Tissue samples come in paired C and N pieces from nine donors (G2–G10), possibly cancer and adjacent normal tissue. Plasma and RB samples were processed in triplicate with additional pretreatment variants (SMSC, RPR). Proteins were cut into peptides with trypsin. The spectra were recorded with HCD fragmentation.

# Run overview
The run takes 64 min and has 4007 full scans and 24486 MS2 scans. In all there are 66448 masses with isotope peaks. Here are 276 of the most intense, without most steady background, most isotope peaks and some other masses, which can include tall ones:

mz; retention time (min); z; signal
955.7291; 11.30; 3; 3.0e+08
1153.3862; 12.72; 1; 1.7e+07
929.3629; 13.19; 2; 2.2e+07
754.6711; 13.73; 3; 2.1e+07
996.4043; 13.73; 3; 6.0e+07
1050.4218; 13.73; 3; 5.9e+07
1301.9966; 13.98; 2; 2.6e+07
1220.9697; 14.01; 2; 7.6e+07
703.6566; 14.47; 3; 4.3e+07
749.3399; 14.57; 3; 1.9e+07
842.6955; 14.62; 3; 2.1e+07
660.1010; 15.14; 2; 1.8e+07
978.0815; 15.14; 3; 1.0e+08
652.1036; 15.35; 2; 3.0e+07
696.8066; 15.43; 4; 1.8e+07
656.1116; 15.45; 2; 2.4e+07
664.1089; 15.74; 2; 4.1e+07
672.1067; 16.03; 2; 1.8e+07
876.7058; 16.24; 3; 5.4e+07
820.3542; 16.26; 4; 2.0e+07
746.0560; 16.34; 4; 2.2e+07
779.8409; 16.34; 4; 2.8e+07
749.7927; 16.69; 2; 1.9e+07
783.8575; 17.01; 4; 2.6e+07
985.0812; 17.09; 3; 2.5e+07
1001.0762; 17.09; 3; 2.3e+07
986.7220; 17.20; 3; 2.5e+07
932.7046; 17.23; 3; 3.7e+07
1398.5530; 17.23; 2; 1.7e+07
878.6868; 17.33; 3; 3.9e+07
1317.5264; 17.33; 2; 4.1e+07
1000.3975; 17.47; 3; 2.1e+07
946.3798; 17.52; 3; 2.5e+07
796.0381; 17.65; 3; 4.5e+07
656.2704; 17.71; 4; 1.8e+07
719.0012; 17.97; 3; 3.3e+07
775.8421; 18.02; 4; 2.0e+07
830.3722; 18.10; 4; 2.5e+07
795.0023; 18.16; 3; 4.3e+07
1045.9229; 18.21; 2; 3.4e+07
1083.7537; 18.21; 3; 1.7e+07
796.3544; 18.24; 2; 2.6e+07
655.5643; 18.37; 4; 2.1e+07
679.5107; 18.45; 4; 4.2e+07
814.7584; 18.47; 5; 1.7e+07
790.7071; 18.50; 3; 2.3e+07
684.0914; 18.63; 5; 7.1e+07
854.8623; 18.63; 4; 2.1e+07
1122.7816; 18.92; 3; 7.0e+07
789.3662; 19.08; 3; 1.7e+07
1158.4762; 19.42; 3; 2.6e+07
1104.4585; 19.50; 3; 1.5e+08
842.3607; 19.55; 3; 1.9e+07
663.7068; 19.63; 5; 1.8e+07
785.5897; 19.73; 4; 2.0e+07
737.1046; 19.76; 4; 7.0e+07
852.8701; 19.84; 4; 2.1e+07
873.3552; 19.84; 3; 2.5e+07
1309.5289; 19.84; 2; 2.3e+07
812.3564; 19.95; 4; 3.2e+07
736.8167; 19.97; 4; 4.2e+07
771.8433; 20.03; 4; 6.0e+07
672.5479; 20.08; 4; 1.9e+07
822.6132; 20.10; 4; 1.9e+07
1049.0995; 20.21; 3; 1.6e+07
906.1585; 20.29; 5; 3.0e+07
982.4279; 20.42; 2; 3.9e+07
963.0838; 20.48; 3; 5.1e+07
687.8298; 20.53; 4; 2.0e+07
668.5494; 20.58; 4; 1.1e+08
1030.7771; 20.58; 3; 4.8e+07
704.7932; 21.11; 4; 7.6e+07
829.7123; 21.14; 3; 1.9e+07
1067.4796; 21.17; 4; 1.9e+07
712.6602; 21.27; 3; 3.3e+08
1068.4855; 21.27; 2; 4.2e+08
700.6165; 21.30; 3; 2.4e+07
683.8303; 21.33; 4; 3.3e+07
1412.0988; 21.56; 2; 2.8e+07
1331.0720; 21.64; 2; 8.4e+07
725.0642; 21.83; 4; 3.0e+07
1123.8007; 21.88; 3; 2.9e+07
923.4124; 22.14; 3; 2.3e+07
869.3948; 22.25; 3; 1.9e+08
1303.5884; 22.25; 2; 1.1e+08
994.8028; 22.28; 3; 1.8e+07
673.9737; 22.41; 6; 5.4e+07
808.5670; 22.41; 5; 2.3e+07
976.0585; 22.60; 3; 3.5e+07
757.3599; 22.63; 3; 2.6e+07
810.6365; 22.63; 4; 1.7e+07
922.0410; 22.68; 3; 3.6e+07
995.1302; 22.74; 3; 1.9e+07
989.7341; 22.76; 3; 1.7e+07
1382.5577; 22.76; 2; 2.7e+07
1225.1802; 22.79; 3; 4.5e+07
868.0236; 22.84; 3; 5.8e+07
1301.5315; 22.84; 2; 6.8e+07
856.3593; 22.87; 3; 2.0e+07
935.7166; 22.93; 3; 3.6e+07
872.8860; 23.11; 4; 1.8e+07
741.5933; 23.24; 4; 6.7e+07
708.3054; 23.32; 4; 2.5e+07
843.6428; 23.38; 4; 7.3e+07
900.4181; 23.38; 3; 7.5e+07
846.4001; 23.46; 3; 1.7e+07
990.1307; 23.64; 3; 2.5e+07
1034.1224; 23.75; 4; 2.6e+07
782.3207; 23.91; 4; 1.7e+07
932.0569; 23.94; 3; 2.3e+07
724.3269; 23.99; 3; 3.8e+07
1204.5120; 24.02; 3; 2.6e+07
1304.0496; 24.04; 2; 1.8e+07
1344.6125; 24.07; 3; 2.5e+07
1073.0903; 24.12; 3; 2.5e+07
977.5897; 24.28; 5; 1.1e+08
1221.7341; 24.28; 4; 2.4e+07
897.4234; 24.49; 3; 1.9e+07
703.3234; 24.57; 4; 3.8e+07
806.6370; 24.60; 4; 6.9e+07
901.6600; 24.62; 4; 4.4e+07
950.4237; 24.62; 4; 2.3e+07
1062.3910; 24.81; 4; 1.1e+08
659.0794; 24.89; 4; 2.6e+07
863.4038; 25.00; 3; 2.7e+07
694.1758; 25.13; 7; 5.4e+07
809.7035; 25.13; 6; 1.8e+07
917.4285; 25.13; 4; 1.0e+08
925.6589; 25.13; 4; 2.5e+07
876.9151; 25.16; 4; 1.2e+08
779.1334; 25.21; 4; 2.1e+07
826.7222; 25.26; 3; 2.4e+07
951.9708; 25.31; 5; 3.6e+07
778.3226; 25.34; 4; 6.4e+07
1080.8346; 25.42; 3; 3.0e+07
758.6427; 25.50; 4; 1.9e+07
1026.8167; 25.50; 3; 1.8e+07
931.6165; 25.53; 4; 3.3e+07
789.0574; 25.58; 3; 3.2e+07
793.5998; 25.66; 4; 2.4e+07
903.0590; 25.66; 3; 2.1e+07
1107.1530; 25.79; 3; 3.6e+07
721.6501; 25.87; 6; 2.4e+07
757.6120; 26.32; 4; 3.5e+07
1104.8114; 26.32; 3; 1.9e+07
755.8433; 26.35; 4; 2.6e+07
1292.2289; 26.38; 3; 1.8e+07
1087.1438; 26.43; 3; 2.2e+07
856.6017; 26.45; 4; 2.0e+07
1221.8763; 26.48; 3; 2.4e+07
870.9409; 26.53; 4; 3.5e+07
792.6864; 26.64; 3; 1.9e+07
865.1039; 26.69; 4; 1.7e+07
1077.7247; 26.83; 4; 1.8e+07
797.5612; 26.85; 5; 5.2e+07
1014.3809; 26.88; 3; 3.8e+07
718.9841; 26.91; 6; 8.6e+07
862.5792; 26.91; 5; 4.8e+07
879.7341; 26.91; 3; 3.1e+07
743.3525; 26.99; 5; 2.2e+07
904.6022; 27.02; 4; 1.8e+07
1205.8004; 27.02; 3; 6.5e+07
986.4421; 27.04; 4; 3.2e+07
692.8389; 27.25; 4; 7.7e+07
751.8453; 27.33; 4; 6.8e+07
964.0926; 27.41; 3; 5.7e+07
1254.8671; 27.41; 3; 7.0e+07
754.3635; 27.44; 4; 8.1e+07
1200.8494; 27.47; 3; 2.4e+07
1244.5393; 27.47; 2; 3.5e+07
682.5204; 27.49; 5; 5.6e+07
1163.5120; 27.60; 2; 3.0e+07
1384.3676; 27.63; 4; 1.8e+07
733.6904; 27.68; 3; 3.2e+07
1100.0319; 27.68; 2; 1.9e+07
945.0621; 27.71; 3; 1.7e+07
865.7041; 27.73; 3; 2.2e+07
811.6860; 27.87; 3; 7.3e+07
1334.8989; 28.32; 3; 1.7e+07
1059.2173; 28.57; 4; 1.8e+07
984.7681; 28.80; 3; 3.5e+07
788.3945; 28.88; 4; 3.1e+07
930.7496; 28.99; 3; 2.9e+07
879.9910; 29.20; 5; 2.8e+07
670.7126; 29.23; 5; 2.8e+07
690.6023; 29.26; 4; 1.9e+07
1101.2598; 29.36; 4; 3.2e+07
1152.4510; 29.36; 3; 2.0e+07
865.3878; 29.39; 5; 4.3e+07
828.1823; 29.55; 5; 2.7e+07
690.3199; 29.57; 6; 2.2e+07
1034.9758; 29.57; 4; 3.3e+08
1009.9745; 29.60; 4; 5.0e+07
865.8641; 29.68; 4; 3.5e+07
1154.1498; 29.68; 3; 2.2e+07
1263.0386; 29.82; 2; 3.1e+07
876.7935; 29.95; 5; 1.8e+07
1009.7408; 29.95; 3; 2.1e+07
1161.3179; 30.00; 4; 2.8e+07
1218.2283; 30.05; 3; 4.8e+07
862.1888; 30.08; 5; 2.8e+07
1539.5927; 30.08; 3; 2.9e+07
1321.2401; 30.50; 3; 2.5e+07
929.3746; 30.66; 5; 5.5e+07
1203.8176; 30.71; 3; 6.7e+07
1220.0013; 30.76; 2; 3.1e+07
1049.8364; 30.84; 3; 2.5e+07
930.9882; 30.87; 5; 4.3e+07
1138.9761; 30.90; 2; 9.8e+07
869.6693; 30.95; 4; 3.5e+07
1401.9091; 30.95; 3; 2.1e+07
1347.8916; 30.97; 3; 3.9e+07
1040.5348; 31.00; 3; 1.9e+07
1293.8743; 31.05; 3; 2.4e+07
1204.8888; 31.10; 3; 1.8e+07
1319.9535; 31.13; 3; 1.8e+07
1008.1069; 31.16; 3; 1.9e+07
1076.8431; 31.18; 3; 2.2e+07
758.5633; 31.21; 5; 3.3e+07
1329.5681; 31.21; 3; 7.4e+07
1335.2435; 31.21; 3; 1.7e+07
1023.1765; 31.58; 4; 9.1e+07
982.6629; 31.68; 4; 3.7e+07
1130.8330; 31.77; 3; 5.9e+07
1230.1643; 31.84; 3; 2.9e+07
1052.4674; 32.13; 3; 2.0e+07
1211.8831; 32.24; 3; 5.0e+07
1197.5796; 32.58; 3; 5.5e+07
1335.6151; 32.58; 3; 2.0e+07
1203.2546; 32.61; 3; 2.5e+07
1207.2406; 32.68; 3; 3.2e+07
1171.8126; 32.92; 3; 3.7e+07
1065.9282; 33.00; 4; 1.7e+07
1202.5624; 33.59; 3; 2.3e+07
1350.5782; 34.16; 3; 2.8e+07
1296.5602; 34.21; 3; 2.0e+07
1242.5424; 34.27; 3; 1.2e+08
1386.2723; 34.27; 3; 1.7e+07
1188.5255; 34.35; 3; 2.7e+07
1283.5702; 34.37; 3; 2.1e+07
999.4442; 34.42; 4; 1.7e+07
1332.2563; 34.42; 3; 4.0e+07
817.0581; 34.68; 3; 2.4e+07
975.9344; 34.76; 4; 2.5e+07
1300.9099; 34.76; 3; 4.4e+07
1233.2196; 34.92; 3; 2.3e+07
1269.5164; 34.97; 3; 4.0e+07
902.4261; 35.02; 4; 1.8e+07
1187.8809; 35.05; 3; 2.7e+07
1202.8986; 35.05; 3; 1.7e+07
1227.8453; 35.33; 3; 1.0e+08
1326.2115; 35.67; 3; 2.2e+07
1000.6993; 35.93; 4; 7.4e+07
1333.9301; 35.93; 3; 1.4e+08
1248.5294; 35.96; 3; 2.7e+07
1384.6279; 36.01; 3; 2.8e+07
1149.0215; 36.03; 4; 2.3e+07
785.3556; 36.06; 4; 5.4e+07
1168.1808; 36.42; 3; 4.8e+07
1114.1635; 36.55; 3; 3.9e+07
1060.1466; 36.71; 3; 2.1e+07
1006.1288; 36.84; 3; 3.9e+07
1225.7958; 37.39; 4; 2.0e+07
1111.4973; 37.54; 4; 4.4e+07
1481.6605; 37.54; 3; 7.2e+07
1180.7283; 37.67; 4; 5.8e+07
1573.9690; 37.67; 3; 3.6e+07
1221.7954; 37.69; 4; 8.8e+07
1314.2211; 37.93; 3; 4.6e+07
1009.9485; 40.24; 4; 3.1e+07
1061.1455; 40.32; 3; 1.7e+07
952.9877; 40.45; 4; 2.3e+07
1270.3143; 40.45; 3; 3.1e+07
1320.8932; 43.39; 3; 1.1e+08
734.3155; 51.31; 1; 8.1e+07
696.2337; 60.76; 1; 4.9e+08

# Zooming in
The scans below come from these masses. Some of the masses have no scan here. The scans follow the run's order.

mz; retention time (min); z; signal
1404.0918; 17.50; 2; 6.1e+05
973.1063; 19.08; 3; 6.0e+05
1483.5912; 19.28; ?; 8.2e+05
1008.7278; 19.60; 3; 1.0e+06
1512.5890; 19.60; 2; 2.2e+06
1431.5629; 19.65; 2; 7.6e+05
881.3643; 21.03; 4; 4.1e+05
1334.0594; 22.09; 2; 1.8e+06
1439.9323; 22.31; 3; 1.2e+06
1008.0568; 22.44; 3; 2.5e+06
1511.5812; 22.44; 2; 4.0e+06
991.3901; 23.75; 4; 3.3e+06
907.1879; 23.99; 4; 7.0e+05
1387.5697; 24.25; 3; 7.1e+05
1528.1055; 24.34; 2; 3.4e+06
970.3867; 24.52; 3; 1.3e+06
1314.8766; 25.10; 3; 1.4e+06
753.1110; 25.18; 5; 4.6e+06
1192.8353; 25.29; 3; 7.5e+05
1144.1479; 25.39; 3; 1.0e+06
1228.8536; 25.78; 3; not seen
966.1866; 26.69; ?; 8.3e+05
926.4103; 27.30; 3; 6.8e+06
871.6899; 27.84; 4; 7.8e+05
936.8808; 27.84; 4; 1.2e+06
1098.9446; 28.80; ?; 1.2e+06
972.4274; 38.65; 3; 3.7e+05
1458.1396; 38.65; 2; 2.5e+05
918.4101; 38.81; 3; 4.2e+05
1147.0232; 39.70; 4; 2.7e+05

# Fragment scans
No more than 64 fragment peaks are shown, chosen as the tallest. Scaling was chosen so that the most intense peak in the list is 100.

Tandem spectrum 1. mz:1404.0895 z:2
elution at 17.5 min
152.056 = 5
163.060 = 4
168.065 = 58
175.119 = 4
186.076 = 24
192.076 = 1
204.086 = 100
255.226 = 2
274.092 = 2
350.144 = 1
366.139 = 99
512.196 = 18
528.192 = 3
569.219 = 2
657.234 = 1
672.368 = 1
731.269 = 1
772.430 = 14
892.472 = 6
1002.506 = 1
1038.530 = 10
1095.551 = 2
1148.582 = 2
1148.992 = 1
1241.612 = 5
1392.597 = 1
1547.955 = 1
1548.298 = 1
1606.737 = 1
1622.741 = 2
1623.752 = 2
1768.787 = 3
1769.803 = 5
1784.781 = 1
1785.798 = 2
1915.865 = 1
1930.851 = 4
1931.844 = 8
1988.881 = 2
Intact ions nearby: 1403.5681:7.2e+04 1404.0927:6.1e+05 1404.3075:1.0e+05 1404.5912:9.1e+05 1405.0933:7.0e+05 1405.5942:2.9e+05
Fragment annotation: no assignments
Leading candidate: unassigned

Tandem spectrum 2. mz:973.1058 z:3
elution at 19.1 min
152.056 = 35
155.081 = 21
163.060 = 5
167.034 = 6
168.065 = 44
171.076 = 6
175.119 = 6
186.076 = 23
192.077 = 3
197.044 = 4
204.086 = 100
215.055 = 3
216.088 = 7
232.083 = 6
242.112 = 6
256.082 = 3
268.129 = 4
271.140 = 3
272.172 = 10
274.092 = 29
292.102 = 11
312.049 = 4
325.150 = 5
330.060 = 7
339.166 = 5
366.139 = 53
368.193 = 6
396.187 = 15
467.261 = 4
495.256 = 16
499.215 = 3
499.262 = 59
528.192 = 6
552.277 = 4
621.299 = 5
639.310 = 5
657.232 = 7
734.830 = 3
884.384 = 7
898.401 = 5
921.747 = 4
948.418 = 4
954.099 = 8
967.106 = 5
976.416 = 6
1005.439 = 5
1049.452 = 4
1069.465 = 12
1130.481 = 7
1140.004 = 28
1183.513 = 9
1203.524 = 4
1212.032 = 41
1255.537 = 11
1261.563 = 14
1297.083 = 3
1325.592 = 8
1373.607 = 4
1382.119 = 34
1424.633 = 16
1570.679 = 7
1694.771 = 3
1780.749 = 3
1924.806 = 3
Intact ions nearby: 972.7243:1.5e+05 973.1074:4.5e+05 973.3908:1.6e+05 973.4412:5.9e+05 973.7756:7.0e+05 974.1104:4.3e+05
Fragment annotation:
175.119	y_1
499.262	y_5
898.401	y_9
1069.465	y_11
734.830	y_15++
884.384	y_18++
948.418	y_20++
1005.439	y_21++
1140.004	y_24++
1183.513	y_25++
1212.032	y_26++
1261.563	y_27++
1297.083	y_28++
1325.592	y_29++
1382.119	y_30++
921.747	y_30+++
954.099	y_31+++
155.081	b_2
268.129	b_3
325.150	b_4
396.187	b_5
495.256	b_6
552.277	b_7
639.310	b_8
1203.524	y_26-NH3++
1373.607	y_30-NH3++
621.299	b_8-H2O
368.193	a_5
467.261	a_6
967.106	p-H2O+++
171.076	internal P(ox)G
242.112	internal P(ox)GA
271.140	internal GVN
339.166	internal PP(ox)GA
Leading candidate: GPP(ox)GAVGSP(ox)GVNGAP(ox)GEAGRDGNP(ox)GNDGPP(ox)GR, 0.35

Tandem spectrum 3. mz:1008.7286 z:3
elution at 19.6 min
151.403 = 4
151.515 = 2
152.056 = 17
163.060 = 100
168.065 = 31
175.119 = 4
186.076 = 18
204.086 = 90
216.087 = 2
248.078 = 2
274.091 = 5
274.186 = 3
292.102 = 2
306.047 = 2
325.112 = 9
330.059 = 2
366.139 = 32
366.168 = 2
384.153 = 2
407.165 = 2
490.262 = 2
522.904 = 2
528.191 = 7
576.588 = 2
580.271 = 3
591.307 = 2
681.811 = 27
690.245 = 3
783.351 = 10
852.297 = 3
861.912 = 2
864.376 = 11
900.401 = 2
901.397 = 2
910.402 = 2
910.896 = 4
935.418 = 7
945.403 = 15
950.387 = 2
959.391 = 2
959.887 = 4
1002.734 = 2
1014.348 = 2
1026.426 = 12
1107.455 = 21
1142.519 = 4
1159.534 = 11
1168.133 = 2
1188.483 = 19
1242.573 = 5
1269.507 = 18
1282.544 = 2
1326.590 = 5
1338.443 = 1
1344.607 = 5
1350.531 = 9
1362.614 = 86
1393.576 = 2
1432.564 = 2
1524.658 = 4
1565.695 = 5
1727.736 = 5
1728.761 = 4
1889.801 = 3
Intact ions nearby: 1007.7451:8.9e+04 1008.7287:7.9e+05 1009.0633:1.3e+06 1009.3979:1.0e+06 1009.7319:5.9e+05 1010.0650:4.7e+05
Fragment annotation:
175.119	y_1
274.186	y_2
490.262	y_4
591.307	y_5
384.153	b_3
168.065	HexNAc-2H2O
186.076	HexNAc-H2O
204.086	HexNAc
366.139	HexHexNAc
528.191	Hex2HexNAc
576.588	Y3+++
580.271	Y0++
681.811	Y1++
783.351	Y2++
864.376	Y3++
945.403	Y4++
1026.426	Y5++
1159.534	Y0
1362.614	Y1
1565.695	Y2
1727.736	Y3
1889.801	Y4
Leading candidate: YGYANTSEVR, glycosylated (about 1865 Da of glycan, composition uncertain), 0.90

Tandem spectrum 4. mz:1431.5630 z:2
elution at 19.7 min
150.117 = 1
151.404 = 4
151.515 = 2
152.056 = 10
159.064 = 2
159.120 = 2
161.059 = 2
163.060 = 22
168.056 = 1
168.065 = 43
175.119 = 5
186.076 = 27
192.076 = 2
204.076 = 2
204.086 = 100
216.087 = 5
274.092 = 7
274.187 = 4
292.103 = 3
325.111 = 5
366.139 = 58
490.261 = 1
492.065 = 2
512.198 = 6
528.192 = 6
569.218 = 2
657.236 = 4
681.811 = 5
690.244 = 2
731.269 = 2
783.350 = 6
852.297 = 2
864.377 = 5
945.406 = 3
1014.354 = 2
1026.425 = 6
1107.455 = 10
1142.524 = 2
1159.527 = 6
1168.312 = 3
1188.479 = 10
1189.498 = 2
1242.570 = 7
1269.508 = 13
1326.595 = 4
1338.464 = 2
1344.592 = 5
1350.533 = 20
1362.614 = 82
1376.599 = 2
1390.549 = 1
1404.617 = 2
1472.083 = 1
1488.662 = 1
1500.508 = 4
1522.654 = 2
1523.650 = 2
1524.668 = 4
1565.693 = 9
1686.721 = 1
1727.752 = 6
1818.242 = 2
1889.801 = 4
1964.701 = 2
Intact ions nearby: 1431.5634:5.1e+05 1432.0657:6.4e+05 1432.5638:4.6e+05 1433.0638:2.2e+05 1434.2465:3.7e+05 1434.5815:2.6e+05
Fragment annotation:
175.119	y_1
274.187	y_2
490.261	y_4
168.065	HexNAc-2H2O
186.076	HexNAc-H2O
204.086	HexNAc
366.139	HexHexNAc
528.192	Hex2HexNAc
681.811	Y1++
783.350	Y2++
864.377	Y3++
945.406	Y4++
1026.425	Y5++
1159.527	Y0
1362.614	Y1
1565.693	Y2
1727.752	Y3
1889.801	Y4
Leading candidate: YGYANTSEVR plus an N-glycan near 1703 Da; its composition is open, 0.90

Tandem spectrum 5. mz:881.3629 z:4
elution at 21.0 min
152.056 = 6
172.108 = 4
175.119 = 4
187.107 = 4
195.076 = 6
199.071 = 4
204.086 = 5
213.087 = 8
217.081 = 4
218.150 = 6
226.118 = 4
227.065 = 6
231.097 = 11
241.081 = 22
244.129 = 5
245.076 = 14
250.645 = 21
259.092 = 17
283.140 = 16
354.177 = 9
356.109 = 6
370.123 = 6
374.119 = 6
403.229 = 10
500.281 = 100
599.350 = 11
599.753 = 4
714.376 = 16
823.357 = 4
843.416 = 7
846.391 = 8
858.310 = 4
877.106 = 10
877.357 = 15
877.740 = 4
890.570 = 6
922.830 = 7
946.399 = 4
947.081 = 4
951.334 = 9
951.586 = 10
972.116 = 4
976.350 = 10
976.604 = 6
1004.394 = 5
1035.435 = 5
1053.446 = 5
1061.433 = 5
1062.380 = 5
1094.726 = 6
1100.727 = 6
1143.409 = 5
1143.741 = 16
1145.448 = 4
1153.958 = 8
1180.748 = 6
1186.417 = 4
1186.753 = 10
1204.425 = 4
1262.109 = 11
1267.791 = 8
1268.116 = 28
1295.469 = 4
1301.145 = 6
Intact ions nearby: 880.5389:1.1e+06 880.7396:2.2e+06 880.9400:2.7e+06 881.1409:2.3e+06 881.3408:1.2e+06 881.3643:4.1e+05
Fragment annotation:
175.119	y_1
403.229	y_3
846.391	y_7
946.399	y_16++
1153.958	y_20++
823.357	b_7
1053.446	b_9
1145.448	y_20-NH3++
1035.435	b_9-H2O
599.753	b_10-H2O++
877.106	p-NH3++++
877.357	p-NH3++++ isotope
Leading candidate: ELEHNAEETYGENDENTDDKNNDGEEQEVR, 0.60

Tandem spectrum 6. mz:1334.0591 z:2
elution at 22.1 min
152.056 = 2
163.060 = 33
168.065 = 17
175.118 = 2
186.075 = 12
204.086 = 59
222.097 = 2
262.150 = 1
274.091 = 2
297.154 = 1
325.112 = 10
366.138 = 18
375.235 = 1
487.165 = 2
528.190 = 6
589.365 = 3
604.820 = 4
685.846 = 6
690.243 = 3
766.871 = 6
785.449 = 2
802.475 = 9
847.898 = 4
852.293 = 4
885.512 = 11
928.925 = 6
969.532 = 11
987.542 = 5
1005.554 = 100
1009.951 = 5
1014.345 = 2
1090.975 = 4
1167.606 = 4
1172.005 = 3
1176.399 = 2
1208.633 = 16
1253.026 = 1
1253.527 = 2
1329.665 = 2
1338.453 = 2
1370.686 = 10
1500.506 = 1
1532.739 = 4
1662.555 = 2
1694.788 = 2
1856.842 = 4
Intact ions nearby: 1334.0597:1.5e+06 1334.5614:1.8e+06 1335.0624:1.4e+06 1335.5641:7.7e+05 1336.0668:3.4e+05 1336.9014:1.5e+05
Fragment annotation:
175.118	y_1
262.150	y_2
375.235	y_3
589.365	y_5
297.154	b_3-H2O
168.065	HexNAc-2H2O
186.075	HexNAc-H2O
204.086	HexNAc
366.138	HexHexNAc
528.190	Hex2HexNAc
604.820	Y2++
685.846	Y3++
766.871	Y4++
802.475	Y0
847.898	Y5++
1005.554	Y1
1208.633	Y2
1370.686	Y3
1532.739	Y4
1694.788	Y5
Leading candidate: N(HexNAc2Hex9)VTLLSR, 0.90

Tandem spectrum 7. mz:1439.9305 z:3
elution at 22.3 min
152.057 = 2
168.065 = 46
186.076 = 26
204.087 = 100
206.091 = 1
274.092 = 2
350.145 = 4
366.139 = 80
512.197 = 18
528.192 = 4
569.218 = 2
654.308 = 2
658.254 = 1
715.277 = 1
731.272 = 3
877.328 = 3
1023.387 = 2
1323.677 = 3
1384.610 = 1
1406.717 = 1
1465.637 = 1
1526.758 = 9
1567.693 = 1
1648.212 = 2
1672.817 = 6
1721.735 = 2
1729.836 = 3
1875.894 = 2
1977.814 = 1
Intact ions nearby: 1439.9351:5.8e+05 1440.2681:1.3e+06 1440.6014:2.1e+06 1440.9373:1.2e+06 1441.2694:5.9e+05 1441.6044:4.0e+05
Fragment annotation: no assignments
Leading candidate: unknown

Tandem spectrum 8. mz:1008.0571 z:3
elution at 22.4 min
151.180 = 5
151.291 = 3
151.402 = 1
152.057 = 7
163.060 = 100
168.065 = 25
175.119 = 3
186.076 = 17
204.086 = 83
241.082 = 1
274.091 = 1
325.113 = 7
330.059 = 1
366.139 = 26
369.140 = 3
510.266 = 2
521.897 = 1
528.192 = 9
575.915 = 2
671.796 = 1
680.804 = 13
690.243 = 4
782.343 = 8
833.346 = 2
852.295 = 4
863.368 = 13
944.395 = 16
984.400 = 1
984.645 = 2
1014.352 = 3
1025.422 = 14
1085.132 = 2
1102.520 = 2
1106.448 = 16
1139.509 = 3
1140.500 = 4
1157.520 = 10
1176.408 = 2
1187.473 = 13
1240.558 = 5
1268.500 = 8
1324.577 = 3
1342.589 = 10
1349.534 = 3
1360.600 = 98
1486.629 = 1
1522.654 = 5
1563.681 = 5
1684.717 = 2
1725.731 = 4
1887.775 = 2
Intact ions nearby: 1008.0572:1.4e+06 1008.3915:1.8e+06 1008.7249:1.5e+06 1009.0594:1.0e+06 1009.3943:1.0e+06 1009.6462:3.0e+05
Fragment annotation:
175.119	y_1
510.266	y_4
241.082	b_2-H2O
369.140	b_3-H2O
168.065	HexNAc-2H2O
186.076	HexNAc-H2O
204.086	HexNAc
366.139	HexHexNAc
521.897	Y2+++
528.192	Hex2HexNAc
575.915	Y3+++
680.804	Y1++
782.343	Y2++
863.368	Y3++
944.395	Y4++
1025.422	Y5++
1157.520	Y0
1360.600	Y1
1563.681	Y2
1725.731	Y3
1887.775	Y4
Leading candidate: EEQFN(HexNAc2Hex9)STFR, 0.90

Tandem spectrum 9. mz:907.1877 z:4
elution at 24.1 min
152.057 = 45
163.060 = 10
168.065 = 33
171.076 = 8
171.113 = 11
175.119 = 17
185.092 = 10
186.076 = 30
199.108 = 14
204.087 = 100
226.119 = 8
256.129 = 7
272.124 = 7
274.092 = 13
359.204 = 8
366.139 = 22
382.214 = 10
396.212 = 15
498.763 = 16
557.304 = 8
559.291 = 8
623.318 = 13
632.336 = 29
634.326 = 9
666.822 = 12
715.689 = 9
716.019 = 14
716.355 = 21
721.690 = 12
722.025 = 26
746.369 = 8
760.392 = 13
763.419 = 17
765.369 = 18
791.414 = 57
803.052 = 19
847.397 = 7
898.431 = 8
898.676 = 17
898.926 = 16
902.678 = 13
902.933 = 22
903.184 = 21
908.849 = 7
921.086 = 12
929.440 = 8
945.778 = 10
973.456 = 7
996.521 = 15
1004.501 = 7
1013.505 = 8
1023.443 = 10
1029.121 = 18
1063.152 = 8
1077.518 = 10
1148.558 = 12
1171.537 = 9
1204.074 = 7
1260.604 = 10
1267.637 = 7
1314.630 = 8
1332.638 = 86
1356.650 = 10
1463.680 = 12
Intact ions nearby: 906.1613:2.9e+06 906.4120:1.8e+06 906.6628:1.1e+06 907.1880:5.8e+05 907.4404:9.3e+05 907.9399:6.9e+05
Fragment annotation:
175.119	y_1
632.336	y_6
760.392	y_7
1077.518	y_10
1148.558	y_11
1332.638	y_13
666.822	y_13++
1463.680	y_14
945.778	y_27+++
359.204	b_3
557.304	b_5
791.414	b_7
396.212	b_7++
559.291	b_11++
623.318	b_12++
1013.505	b_19++
721.690	b_20+++
765.369	b_21+++
973.456	y_9-NH3
1314.630	y_13-H2O
185.092	b_2-H2O
1004.501	b_19-H2O++
763.419	a_7
902.678	p-H2O++++
902.933	p-NH3++++
256.129	internal PTG
722.025	b_20+++ isotope
903.184	p-NH3++++ isotope
Leading candidate: TTRPTPHPTGAQTQTTFTTHMPSASTEQPTATSR, 0.90

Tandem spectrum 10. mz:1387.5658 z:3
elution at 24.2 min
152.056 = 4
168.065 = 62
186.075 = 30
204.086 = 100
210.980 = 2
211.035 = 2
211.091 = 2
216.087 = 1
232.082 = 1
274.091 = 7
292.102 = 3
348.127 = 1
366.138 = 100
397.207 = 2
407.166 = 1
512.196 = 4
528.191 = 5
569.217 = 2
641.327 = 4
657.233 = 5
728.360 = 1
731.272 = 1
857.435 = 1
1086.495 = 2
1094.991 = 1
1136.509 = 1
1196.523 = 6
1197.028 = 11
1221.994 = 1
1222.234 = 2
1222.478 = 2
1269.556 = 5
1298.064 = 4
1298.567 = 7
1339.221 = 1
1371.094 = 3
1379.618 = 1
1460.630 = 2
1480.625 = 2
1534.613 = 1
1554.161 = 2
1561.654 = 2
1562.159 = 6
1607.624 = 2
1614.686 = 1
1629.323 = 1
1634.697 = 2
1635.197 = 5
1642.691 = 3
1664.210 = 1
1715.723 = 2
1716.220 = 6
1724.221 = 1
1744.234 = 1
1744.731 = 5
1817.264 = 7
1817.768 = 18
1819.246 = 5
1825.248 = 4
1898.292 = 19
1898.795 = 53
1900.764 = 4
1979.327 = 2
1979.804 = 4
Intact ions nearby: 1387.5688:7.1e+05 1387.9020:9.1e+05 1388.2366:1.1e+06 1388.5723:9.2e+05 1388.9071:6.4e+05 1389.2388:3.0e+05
Fragment annotation:
397.207	y_3
728.360	y_6
641.327	b_5
1086.495	b_9
168.065	HexNAc-2H2O
186.075	HexNAc-H2O
204.086	HexNAc
366.138	HexHexNAc
512.196	HexHexNAcFuc
528.191	Hex2HexNAc
1094.991	Y0++
1196.523	Y1++
1269.556	Y1+Fuc++
1298.064	Y2++
1371.094	Y2+Fuc++
1197.028	Y1++ isotope
1298.567	Y2++ isotope
Leading candidate: LRNPC(cam)TSEQNC(cam)TSPFSYK with an N-glycan of about 1972 Da, composition not settled, 0.90

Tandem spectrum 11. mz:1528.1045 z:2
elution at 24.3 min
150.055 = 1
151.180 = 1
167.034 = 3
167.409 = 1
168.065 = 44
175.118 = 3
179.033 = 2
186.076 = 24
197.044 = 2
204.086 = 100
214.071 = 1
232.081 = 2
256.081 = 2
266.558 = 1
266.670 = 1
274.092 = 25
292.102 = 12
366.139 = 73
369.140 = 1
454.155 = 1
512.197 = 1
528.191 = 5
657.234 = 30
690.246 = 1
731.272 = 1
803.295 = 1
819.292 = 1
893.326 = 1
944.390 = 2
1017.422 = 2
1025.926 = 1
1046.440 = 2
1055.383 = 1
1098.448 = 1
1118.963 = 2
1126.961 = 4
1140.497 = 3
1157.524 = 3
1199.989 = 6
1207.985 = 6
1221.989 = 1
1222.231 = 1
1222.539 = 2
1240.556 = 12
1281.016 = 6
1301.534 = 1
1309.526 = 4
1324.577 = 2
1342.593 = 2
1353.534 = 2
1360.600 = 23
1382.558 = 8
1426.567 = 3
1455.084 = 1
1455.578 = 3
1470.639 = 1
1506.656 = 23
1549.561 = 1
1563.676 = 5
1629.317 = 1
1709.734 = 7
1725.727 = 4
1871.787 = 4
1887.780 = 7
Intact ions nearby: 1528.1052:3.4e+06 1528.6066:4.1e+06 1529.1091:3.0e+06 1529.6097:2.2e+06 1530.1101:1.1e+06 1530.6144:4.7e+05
Fragment annotation: no assignments
Leading candidate: none found

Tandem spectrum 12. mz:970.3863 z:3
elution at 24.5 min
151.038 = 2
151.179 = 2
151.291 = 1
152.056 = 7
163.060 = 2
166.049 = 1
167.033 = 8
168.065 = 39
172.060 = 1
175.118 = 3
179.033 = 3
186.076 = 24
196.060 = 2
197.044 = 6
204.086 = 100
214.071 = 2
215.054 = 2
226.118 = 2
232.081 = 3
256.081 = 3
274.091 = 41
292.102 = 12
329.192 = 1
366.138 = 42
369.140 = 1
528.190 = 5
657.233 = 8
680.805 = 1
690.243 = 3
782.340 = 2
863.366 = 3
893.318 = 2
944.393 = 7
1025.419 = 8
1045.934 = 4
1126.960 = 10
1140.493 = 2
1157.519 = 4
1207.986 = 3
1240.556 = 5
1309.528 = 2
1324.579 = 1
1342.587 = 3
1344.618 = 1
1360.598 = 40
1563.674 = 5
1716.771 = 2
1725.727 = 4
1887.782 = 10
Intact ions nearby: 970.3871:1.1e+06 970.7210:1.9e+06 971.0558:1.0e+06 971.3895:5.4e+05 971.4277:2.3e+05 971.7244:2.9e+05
Fragment annotation: no assignments
Leading candidate: unassigned

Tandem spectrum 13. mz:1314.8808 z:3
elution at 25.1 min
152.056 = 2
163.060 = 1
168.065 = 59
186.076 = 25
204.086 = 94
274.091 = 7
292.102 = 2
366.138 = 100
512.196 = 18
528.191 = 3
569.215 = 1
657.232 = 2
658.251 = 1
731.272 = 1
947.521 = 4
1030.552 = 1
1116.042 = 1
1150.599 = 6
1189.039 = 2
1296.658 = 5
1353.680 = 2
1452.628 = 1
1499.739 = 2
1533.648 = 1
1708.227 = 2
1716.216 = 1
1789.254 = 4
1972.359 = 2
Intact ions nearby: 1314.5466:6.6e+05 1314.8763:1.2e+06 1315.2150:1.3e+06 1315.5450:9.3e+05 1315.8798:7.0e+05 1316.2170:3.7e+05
Fragment annotation: no assignments
Leading candidate: no peptide assigned

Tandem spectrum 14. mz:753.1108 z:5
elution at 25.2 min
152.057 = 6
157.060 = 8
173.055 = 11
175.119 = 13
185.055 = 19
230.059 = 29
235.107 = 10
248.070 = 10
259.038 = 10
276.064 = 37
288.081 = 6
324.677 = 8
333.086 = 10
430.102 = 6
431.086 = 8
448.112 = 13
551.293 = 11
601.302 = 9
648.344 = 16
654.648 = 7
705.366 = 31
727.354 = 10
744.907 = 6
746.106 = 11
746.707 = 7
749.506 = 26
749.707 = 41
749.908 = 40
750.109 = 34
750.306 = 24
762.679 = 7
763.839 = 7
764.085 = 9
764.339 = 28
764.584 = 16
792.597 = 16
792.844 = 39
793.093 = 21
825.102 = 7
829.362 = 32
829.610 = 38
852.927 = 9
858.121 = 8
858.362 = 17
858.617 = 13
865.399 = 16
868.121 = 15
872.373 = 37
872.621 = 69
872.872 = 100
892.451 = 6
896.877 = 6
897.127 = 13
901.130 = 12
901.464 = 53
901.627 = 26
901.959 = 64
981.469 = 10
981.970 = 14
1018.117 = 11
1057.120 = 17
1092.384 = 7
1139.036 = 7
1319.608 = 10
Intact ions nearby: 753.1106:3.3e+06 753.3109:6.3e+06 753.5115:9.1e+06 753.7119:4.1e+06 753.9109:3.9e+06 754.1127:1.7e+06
Fragment annotation:
175.119	y_1
551.293	y_4
648.344	y_5
324.677	y_5++
705.366	y_6
865.399	y_7
1319.608	y_11
852.927	y_14++
601.302	y_15+++
981.469	y_16++
654.648	y_16+++
1018.117	y_25+++
276.064	b_2
333.086	b_3
448.112	b_4
892.451	y_15-H2O++
430.102	b_4-H2O
248.070	a_2
749.506	p-H2O^5
749.707	p-NH3^5
288.081	internal DGD
749.908	p-NH3^5 isotope
750.109	p-NH3^5 2nd isotope
750.306	p-NH3^5 3rd isotope
981.970	y_16++ isotope
Leading candidate: C(cam)DGDFDC(cam)EDRTDEANC(cam)PTKRPEEVC(cam)GPTQFR, 0.90

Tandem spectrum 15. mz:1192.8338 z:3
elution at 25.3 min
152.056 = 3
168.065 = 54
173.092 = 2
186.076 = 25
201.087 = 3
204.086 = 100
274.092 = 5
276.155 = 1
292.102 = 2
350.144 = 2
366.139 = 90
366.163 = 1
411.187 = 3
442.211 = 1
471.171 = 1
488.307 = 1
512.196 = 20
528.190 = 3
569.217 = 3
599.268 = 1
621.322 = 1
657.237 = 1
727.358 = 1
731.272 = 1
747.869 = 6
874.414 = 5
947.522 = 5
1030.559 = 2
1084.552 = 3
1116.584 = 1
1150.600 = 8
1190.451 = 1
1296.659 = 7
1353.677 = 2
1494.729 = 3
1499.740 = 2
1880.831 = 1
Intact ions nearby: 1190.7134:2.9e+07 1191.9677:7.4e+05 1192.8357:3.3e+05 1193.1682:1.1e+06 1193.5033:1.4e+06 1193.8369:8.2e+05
Fragment annotation:
276.155	y_2
488.307	y_4
442.211	b_4-H2O
168.065	HexNAc-2H2O
186.076	HexNAc-H2O
204.086	HexNAc
274.092	NeuAc-H2O
292.102	NeuAc
366.139	HexHexNAc
512.196	HexHexNAcFuc
528.190	Hex2HexNAc
657.237	HexHexNAcNeuAc
947.522	Y0
1150.600	Y1
1296.659	Y1+Fuc
1353.677	Y2
1499.740	Y2+Fuc
Leading candidate: N(HexNAc6Hex6Fuc1NeuAc1)MTLLVEK isolated at M+1, 0.90

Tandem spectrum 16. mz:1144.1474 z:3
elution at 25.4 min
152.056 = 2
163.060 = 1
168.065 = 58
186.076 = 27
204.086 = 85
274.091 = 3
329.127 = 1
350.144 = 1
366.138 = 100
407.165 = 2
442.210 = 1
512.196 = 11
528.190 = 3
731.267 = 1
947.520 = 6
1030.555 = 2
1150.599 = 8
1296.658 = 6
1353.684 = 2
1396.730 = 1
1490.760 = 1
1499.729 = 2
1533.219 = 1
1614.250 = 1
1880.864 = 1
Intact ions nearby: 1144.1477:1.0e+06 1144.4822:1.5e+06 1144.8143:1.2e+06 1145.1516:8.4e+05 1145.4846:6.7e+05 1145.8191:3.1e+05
Fragment annotation: no assignments
Leading candidate: no peptide assigned

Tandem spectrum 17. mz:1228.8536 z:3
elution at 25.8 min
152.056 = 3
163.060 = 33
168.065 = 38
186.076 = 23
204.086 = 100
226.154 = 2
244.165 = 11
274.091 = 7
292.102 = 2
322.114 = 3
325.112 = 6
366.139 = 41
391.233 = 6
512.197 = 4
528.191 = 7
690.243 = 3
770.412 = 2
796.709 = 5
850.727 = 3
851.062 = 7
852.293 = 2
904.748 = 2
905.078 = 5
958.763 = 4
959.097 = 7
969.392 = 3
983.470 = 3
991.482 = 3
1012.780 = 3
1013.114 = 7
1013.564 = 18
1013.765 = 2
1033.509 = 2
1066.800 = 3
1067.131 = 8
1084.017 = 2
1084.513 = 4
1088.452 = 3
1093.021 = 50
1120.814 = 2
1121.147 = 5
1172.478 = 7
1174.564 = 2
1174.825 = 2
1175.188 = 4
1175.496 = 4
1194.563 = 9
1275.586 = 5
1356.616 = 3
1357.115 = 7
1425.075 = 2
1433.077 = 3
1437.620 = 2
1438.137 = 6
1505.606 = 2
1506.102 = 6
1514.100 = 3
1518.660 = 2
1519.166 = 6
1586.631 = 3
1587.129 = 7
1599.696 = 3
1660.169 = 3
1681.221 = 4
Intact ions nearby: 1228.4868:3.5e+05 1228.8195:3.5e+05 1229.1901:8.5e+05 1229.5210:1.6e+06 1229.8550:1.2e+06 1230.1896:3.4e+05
Fragment annotation: no assignments
Leading candidate: no peptide assigned

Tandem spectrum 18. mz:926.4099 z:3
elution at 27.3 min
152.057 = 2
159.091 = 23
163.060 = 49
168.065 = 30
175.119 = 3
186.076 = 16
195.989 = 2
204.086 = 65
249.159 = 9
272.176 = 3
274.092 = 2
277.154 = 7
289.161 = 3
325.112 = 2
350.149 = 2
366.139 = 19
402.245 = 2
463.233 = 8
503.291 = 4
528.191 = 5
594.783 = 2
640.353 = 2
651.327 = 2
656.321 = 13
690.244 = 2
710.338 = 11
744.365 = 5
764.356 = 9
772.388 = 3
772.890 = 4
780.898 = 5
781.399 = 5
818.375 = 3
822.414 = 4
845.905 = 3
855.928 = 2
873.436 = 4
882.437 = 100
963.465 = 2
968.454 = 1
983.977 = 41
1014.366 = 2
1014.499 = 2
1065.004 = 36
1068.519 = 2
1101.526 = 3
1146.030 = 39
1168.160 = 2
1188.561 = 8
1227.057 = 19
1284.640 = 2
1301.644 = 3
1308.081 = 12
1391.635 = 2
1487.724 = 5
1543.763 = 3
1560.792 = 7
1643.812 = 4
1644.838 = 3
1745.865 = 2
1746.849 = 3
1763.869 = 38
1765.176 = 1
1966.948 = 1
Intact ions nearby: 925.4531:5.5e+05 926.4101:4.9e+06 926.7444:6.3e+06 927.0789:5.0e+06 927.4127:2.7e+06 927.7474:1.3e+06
Fragment annotation:
175.119	y_1
289.161	y_2
402.245	y_3
503.291	y_4
640.353	y_5
1284.640	y_11
277.154	b_2
463.233	b_3
968.454	y_9-NH3
249.159	a_2
168.065	HexNAc-2H2O
186.076	HexNAc-H2O
204.086	HexNAc
366.139	HexHexNAc
528.191	Hex2HexNAc
656.321	Y2+++
710.338	Y3+++
764.356	Y4+++
780.898	Y0++
818.375	Y5+++
882.437	Y1++
983.977	Y2++
1065.004	Y3++
1146.030	Y4++
1227.057	Y5++
1560.792	Y0
1763.869	Y1
1966.948	Y2
350.149	internal YW
159.091	imm W
781.399	Y0++ isotope
Leading candidate: LYWISSGN(HexNAc2Hex5)HTINR, 0.90

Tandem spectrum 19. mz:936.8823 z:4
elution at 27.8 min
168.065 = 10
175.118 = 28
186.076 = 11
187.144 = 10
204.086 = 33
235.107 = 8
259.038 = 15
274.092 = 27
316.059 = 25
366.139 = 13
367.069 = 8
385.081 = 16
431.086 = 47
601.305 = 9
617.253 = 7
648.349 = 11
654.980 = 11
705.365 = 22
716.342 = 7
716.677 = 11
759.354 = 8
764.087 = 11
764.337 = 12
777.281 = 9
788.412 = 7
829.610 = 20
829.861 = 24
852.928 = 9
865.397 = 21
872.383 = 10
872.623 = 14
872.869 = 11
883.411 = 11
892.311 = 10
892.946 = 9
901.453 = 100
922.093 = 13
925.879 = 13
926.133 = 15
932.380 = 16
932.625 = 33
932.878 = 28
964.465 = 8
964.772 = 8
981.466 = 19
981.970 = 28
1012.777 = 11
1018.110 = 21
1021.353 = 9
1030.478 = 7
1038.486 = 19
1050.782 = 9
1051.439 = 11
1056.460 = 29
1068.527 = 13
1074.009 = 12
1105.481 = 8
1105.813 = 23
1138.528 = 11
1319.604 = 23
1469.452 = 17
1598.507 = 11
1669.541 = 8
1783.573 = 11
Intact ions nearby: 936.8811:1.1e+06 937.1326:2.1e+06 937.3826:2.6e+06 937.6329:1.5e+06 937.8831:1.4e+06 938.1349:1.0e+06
Relative to scan 14, the neutral mass is about 17.02 Da lighter. The peaks in common include that scan's y_5, y_6, y_7, y_11, y_14++, y_15+++, y_16++ and y_25+++. Shifted by that mass: scan 14's b_4 to 431.086.
Fragment annotation:
175.118	y_1
648.349	y_5
705.365	y_6
865.397	y_7
964.465	y_8
1319.604	y_11
852.928	y_14++
901.453	y_15++
601.305	y_15+++
981.466	y_16++
1038.486	y_17++
1074.009	y_18++
716.342	y_18+++
1138.528	y_19++
759.354	y_19+++
883.411	y_22+++
964.772	y_24+++
1018.110	y_25+++
1056.460	y_26+++
1105.481	y_27+++
259.038	b_2
316.059	b_3
431.086	b_4
1469.452	b_12
1598.507	b_13
1669.541	b_14
1783.573	b_15
892.946	y_15-NH3++
932.380	p-H2O++++
932.625	p-NH3++++
716.677	y_18+++ isotope
932.878	p-NH3++++ isotope
981.970	y_16++ isotope
1105.813	y_27+++ isotope
Leading candidate: C(pyrocam)DGDFDC(cam)EDRTDEANC(cam)PTKRPEEVC(cam)GPTQFR, 0.75

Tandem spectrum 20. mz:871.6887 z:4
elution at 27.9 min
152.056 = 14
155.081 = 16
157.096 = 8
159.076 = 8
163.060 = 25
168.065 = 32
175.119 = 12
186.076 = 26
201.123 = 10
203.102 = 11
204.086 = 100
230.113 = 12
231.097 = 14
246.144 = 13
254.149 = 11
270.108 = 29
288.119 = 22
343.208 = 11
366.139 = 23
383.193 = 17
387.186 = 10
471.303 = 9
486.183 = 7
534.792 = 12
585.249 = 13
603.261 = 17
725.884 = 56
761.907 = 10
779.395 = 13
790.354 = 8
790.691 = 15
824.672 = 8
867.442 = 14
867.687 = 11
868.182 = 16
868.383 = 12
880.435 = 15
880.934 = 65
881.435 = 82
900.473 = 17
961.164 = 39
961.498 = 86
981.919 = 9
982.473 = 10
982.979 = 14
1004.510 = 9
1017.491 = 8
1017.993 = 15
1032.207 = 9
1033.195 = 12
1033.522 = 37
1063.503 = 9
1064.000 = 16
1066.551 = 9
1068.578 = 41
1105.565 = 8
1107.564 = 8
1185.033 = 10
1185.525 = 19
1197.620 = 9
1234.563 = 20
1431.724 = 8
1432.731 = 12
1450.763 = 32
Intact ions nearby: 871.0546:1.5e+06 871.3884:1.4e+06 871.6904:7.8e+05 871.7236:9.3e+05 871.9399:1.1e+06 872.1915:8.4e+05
Fragment annotation:
175.119	y_1
343.208	y_3
471.303	y_4
1068.578	y_10
534.792	y_10++
1197.620	y_11
1450.763	y_14
725.884	y_14++
961.164	y_28+++
1033.195	y_30+++
159.076	b_2
288.119	b_3
387.186	b_4
603.261	b_6
1017.491	b_20++
270.108	b_3-H2O
585.249	b_6-H2O
254.149	internal PGV
383.193	internal PEGV
961.498	y_28+++ isotope
1017.993	b_20++ isotope
1033.522	y_30+++ isotope
Leading candidate: GTEVSEPSPPVRDPEGVTQAPGVEPSNGLEKPAR, 0.90

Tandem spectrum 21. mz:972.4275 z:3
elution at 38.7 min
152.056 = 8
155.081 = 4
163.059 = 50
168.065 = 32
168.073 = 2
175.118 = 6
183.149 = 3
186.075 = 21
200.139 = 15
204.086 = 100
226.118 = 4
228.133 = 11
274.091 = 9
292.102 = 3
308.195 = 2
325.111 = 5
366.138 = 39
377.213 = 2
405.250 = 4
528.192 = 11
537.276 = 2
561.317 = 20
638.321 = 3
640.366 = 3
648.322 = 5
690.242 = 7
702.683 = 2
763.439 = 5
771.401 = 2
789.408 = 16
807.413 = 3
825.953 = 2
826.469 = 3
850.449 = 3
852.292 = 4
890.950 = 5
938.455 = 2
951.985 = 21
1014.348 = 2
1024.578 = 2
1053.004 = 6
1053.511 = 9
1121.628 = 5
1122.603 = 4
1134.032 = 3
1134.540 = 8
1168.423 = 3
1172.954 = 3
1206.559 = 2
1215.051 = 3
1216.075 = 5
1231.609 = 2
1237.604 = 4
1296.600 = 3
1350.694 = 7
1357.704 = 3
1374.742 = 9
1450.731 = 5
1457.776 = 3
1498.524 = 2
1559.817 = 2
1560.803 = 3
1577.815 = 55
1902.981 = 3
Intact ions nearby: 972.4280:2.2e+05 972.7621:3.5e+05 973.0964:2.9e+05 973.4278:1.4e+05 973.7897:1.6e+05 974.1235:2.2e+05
Fragment annotation:
175.118	y_1
377.213	y_3
228.133	b_2
640.366	b_6
771.401	b_7
200.139	a_2
168.065	HexNAc-2H2O
186.075	HexNAc-H2O
204.086	HexNAc
366.138	HexHexNAc
528.192	Hex2HexNAc
648.322	Y3+++
789.408	Y1++
890.950	Y2++
1053.004	Y4++
1134.032	Y5++
1374.742	Y0
1577.815	Y1
1053.511	Y4++ isotope
1134.540	Y5++ isotope
Leading candidate: NILDALMLNTTR, glycosylated (about 1541 Da of glycan, composition uncertain), 0.90

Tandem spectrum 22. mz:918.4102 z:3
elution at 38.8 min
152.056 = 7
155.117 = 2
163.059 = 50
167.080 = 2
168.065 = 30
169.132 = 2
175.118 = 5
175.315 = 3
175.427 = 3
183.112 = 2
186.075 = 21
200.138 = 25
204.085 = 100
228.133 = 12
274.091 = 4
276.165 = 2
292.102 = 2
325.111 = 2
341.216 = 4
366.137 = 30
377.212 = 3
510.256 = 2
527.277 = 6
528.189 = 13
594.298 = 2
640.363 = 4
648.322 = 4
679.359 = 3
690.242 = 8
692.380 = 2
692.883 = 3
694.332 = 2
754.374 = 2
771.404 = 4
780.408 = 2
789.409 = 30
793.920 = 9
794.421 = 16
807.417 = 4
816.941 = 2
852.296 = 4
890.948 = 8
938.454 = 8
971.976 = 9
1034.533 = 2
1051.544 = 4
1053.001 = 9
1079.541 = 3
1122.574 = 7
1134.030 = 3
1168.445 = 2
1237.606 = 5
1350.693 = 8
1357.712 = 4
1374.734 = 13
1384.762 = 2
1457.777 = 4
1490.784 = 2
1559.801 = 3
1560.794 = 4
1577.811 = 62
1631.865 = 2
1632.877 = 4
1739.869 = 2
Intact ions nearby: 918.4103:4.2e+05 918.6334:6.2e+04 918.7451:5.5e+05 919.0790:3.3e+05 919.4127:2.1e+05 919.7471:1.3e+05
Fragment annotation:
175.118	y_1
276.165	y_2
377.212	y_3
1034.533	y_9
228.133	b_2
341.216	b_3
527.277	b_5
640.363	b_6
771.404	b_7
510.256	b_5-NH3
754.374	b_7-NH3
200.138	a_2
168.065	HexNAc-2H2O
186.075	HexNAc-H2O
204.085	HexNAc
366.137	HexHexNAc
528.189	Hex2HexNAc
594.298	Y2+++
648.322	Y3+++
789.409	Y1++
890.948	Y2++
971.976	Y3++
1053.001	Y4++
1134.030	Y5++
1374.734	Y0
1577.811	Y1
Leading candidate: NILDALMLNTTR plus an N-glycan near 1378 Da; its composition is open, 0.90

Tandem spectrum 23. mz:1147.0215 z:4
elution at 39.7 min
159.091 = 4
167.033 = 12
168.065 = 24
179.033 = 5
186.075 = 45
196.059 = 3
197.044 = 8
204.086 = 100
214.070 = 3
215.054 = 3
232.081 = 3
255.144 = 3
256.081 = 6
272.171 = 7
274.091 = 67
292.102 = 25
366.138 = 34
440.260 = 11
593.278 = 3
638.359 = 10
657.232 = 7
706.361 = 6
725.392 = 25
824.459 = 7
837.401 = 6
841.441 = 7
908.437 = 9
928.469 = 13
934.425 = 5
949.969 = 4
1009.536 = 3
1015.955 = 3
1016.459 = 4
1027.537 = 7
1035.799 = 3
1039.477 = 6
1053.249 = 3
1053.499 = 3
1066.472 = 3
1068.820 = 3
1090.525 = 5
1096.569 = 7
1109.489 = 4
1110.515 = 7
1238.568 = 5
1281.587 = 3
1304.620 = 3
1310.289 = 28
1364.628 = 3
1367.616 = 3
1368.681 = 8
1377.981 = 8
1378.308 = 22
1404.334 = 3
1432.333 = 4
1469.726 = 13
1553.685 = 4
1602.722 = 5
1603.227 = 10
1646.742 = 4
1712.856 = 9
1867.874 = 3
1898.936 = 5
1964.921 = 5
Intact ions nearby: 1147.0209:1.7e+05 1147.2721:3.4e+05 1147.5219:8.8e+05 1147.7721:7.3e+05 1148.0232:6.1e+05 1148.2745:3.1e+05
Fragment annotation:
272.171	y_2
440.260	y_4
638.359	y_6
725.392	y_7
824.459	y_8
1009.536	y_10
1096.569	y_11
1368.681	y_14
1469.726	y_15
1712.856	y_18
1898.936	y_19
949.969	y_19++
593.278	b_6
706.361	b_7
837.401	b_8
908.437	b_9
1039.477	b_10
1110.515	b_11
1238.568	b_12
1367.616	b_13
934.425	b_18++
1015.955	b_19++
1602.722	b_31++
255.144	y_2-NH3
1603.227	y_31-H2O++
168.065	HexNAc-2H2O
186.075	HexNAc-H2O
204.086	HexNAc
274.091	NeuAc-H2O
292.102	NeuAc
366.138	HexHexNAc
657.232	HexHexNAcNeuAc
1310.289	Y0+++
1377.981	Y1+++
1964.921	Y0++
159.091	imm W
1016.459	b_19++ isotope
1378.308	Y1+++ isotope
Leading candidate: GVAHNNLMAMAQETGDNLYWGSVTGSQSNAVSPTPAPR + O-linked sugar of composition HexNAc1Hex1NeuAc1 (+656.228 Da) (site open), 0.90

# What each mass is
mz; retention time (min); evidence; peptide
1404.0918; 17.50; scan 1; not assigned
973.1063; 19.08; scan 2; GPP(ox)GAVGSP(ox)GVNGAP(ox)GEAGRDGNP(ox)GNDGPP(ox)GR (only a guess)
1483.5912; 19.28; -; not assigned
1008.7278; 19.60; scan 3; YGYANTSEVR, glycosylated (about 1865 Da of glycan, composition uncertain)
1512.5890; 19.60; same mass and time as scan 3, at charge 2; YGYANTSEVR with an N-glycan of about 1865 Da, composition not settled
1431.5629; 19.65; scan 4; YGYANTSEVR carrying about 1703 Da of N-glycan of unsettled composition
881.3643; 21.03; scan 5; ELEHNAEETYGENDENTDDKNNDGEEQEVR (uncertain)
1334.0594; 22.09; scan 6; N(HexNAc2Hex9)VTLLSR
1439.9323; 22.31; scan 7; not assigned
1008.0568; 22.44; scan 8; EEQFN(HexNAc2Hex9)STFR
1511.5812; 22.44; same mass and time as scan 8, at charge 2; EEQFN(HexNAc2Hex9)STFR
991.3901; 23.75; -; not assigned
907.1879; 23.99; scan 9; TTRPTPHPTGAQTQTTFTTHMPSASTEQPTATSR
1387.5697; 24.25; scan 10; LRNPC(cam)TSEQNC(cam)TSPFSYK plus an N-glycan near 1972 Da; its composition is open
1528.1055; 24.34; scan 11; not assigned
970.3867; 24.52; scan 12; not assigned
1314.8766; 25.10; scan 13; not assigned
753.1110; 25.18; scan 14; C(cam)DGDFDC(cam)EDRTDEANC(cam)PTKRPEEVC(cam)GPTQFR
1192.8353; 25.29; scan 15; N(HexNAc6Hex6Fuc1NeuAc1)MTLLVEK isolated at M+1
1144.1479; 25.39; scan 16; not assigned
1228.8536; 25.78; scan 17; not assigned
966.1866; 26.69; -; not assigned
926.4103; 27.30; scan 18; LYWISSGN(HexNAc2Hex5)HTINR
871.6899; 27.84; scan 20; GTEVSEPSPPVRDPEGVTQAPGVEPSNGLEKPAR
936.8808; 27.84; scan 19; C(pyrocam)DGDFDC(cam)EDRTDEANC(cam)PTKRPEEVC(cam)GPTQFR (uncertain)
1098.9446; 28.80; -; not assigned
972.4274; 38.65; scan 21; NILDALMLNTTR, glycosylated (about 1541 Da of glycan, composition uncertain)
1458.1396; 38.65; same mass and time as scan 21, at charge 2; NILDALMLNTTR, glycosylated (about 1541 Da of glycan, composition uncertain)
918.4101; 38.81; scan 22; NILDALMLNTTR, glycosylated (about 1378 Da of glycan, composition uncertain)
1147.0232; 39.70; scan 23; GVAHNNLMAMAQETGDNLYWGSVTGSQSNAVSPTPAPR, carrying O-linked sugar of composition HexNAc1Hex1NeuAc1 (+656.228 Da) at an undetermined site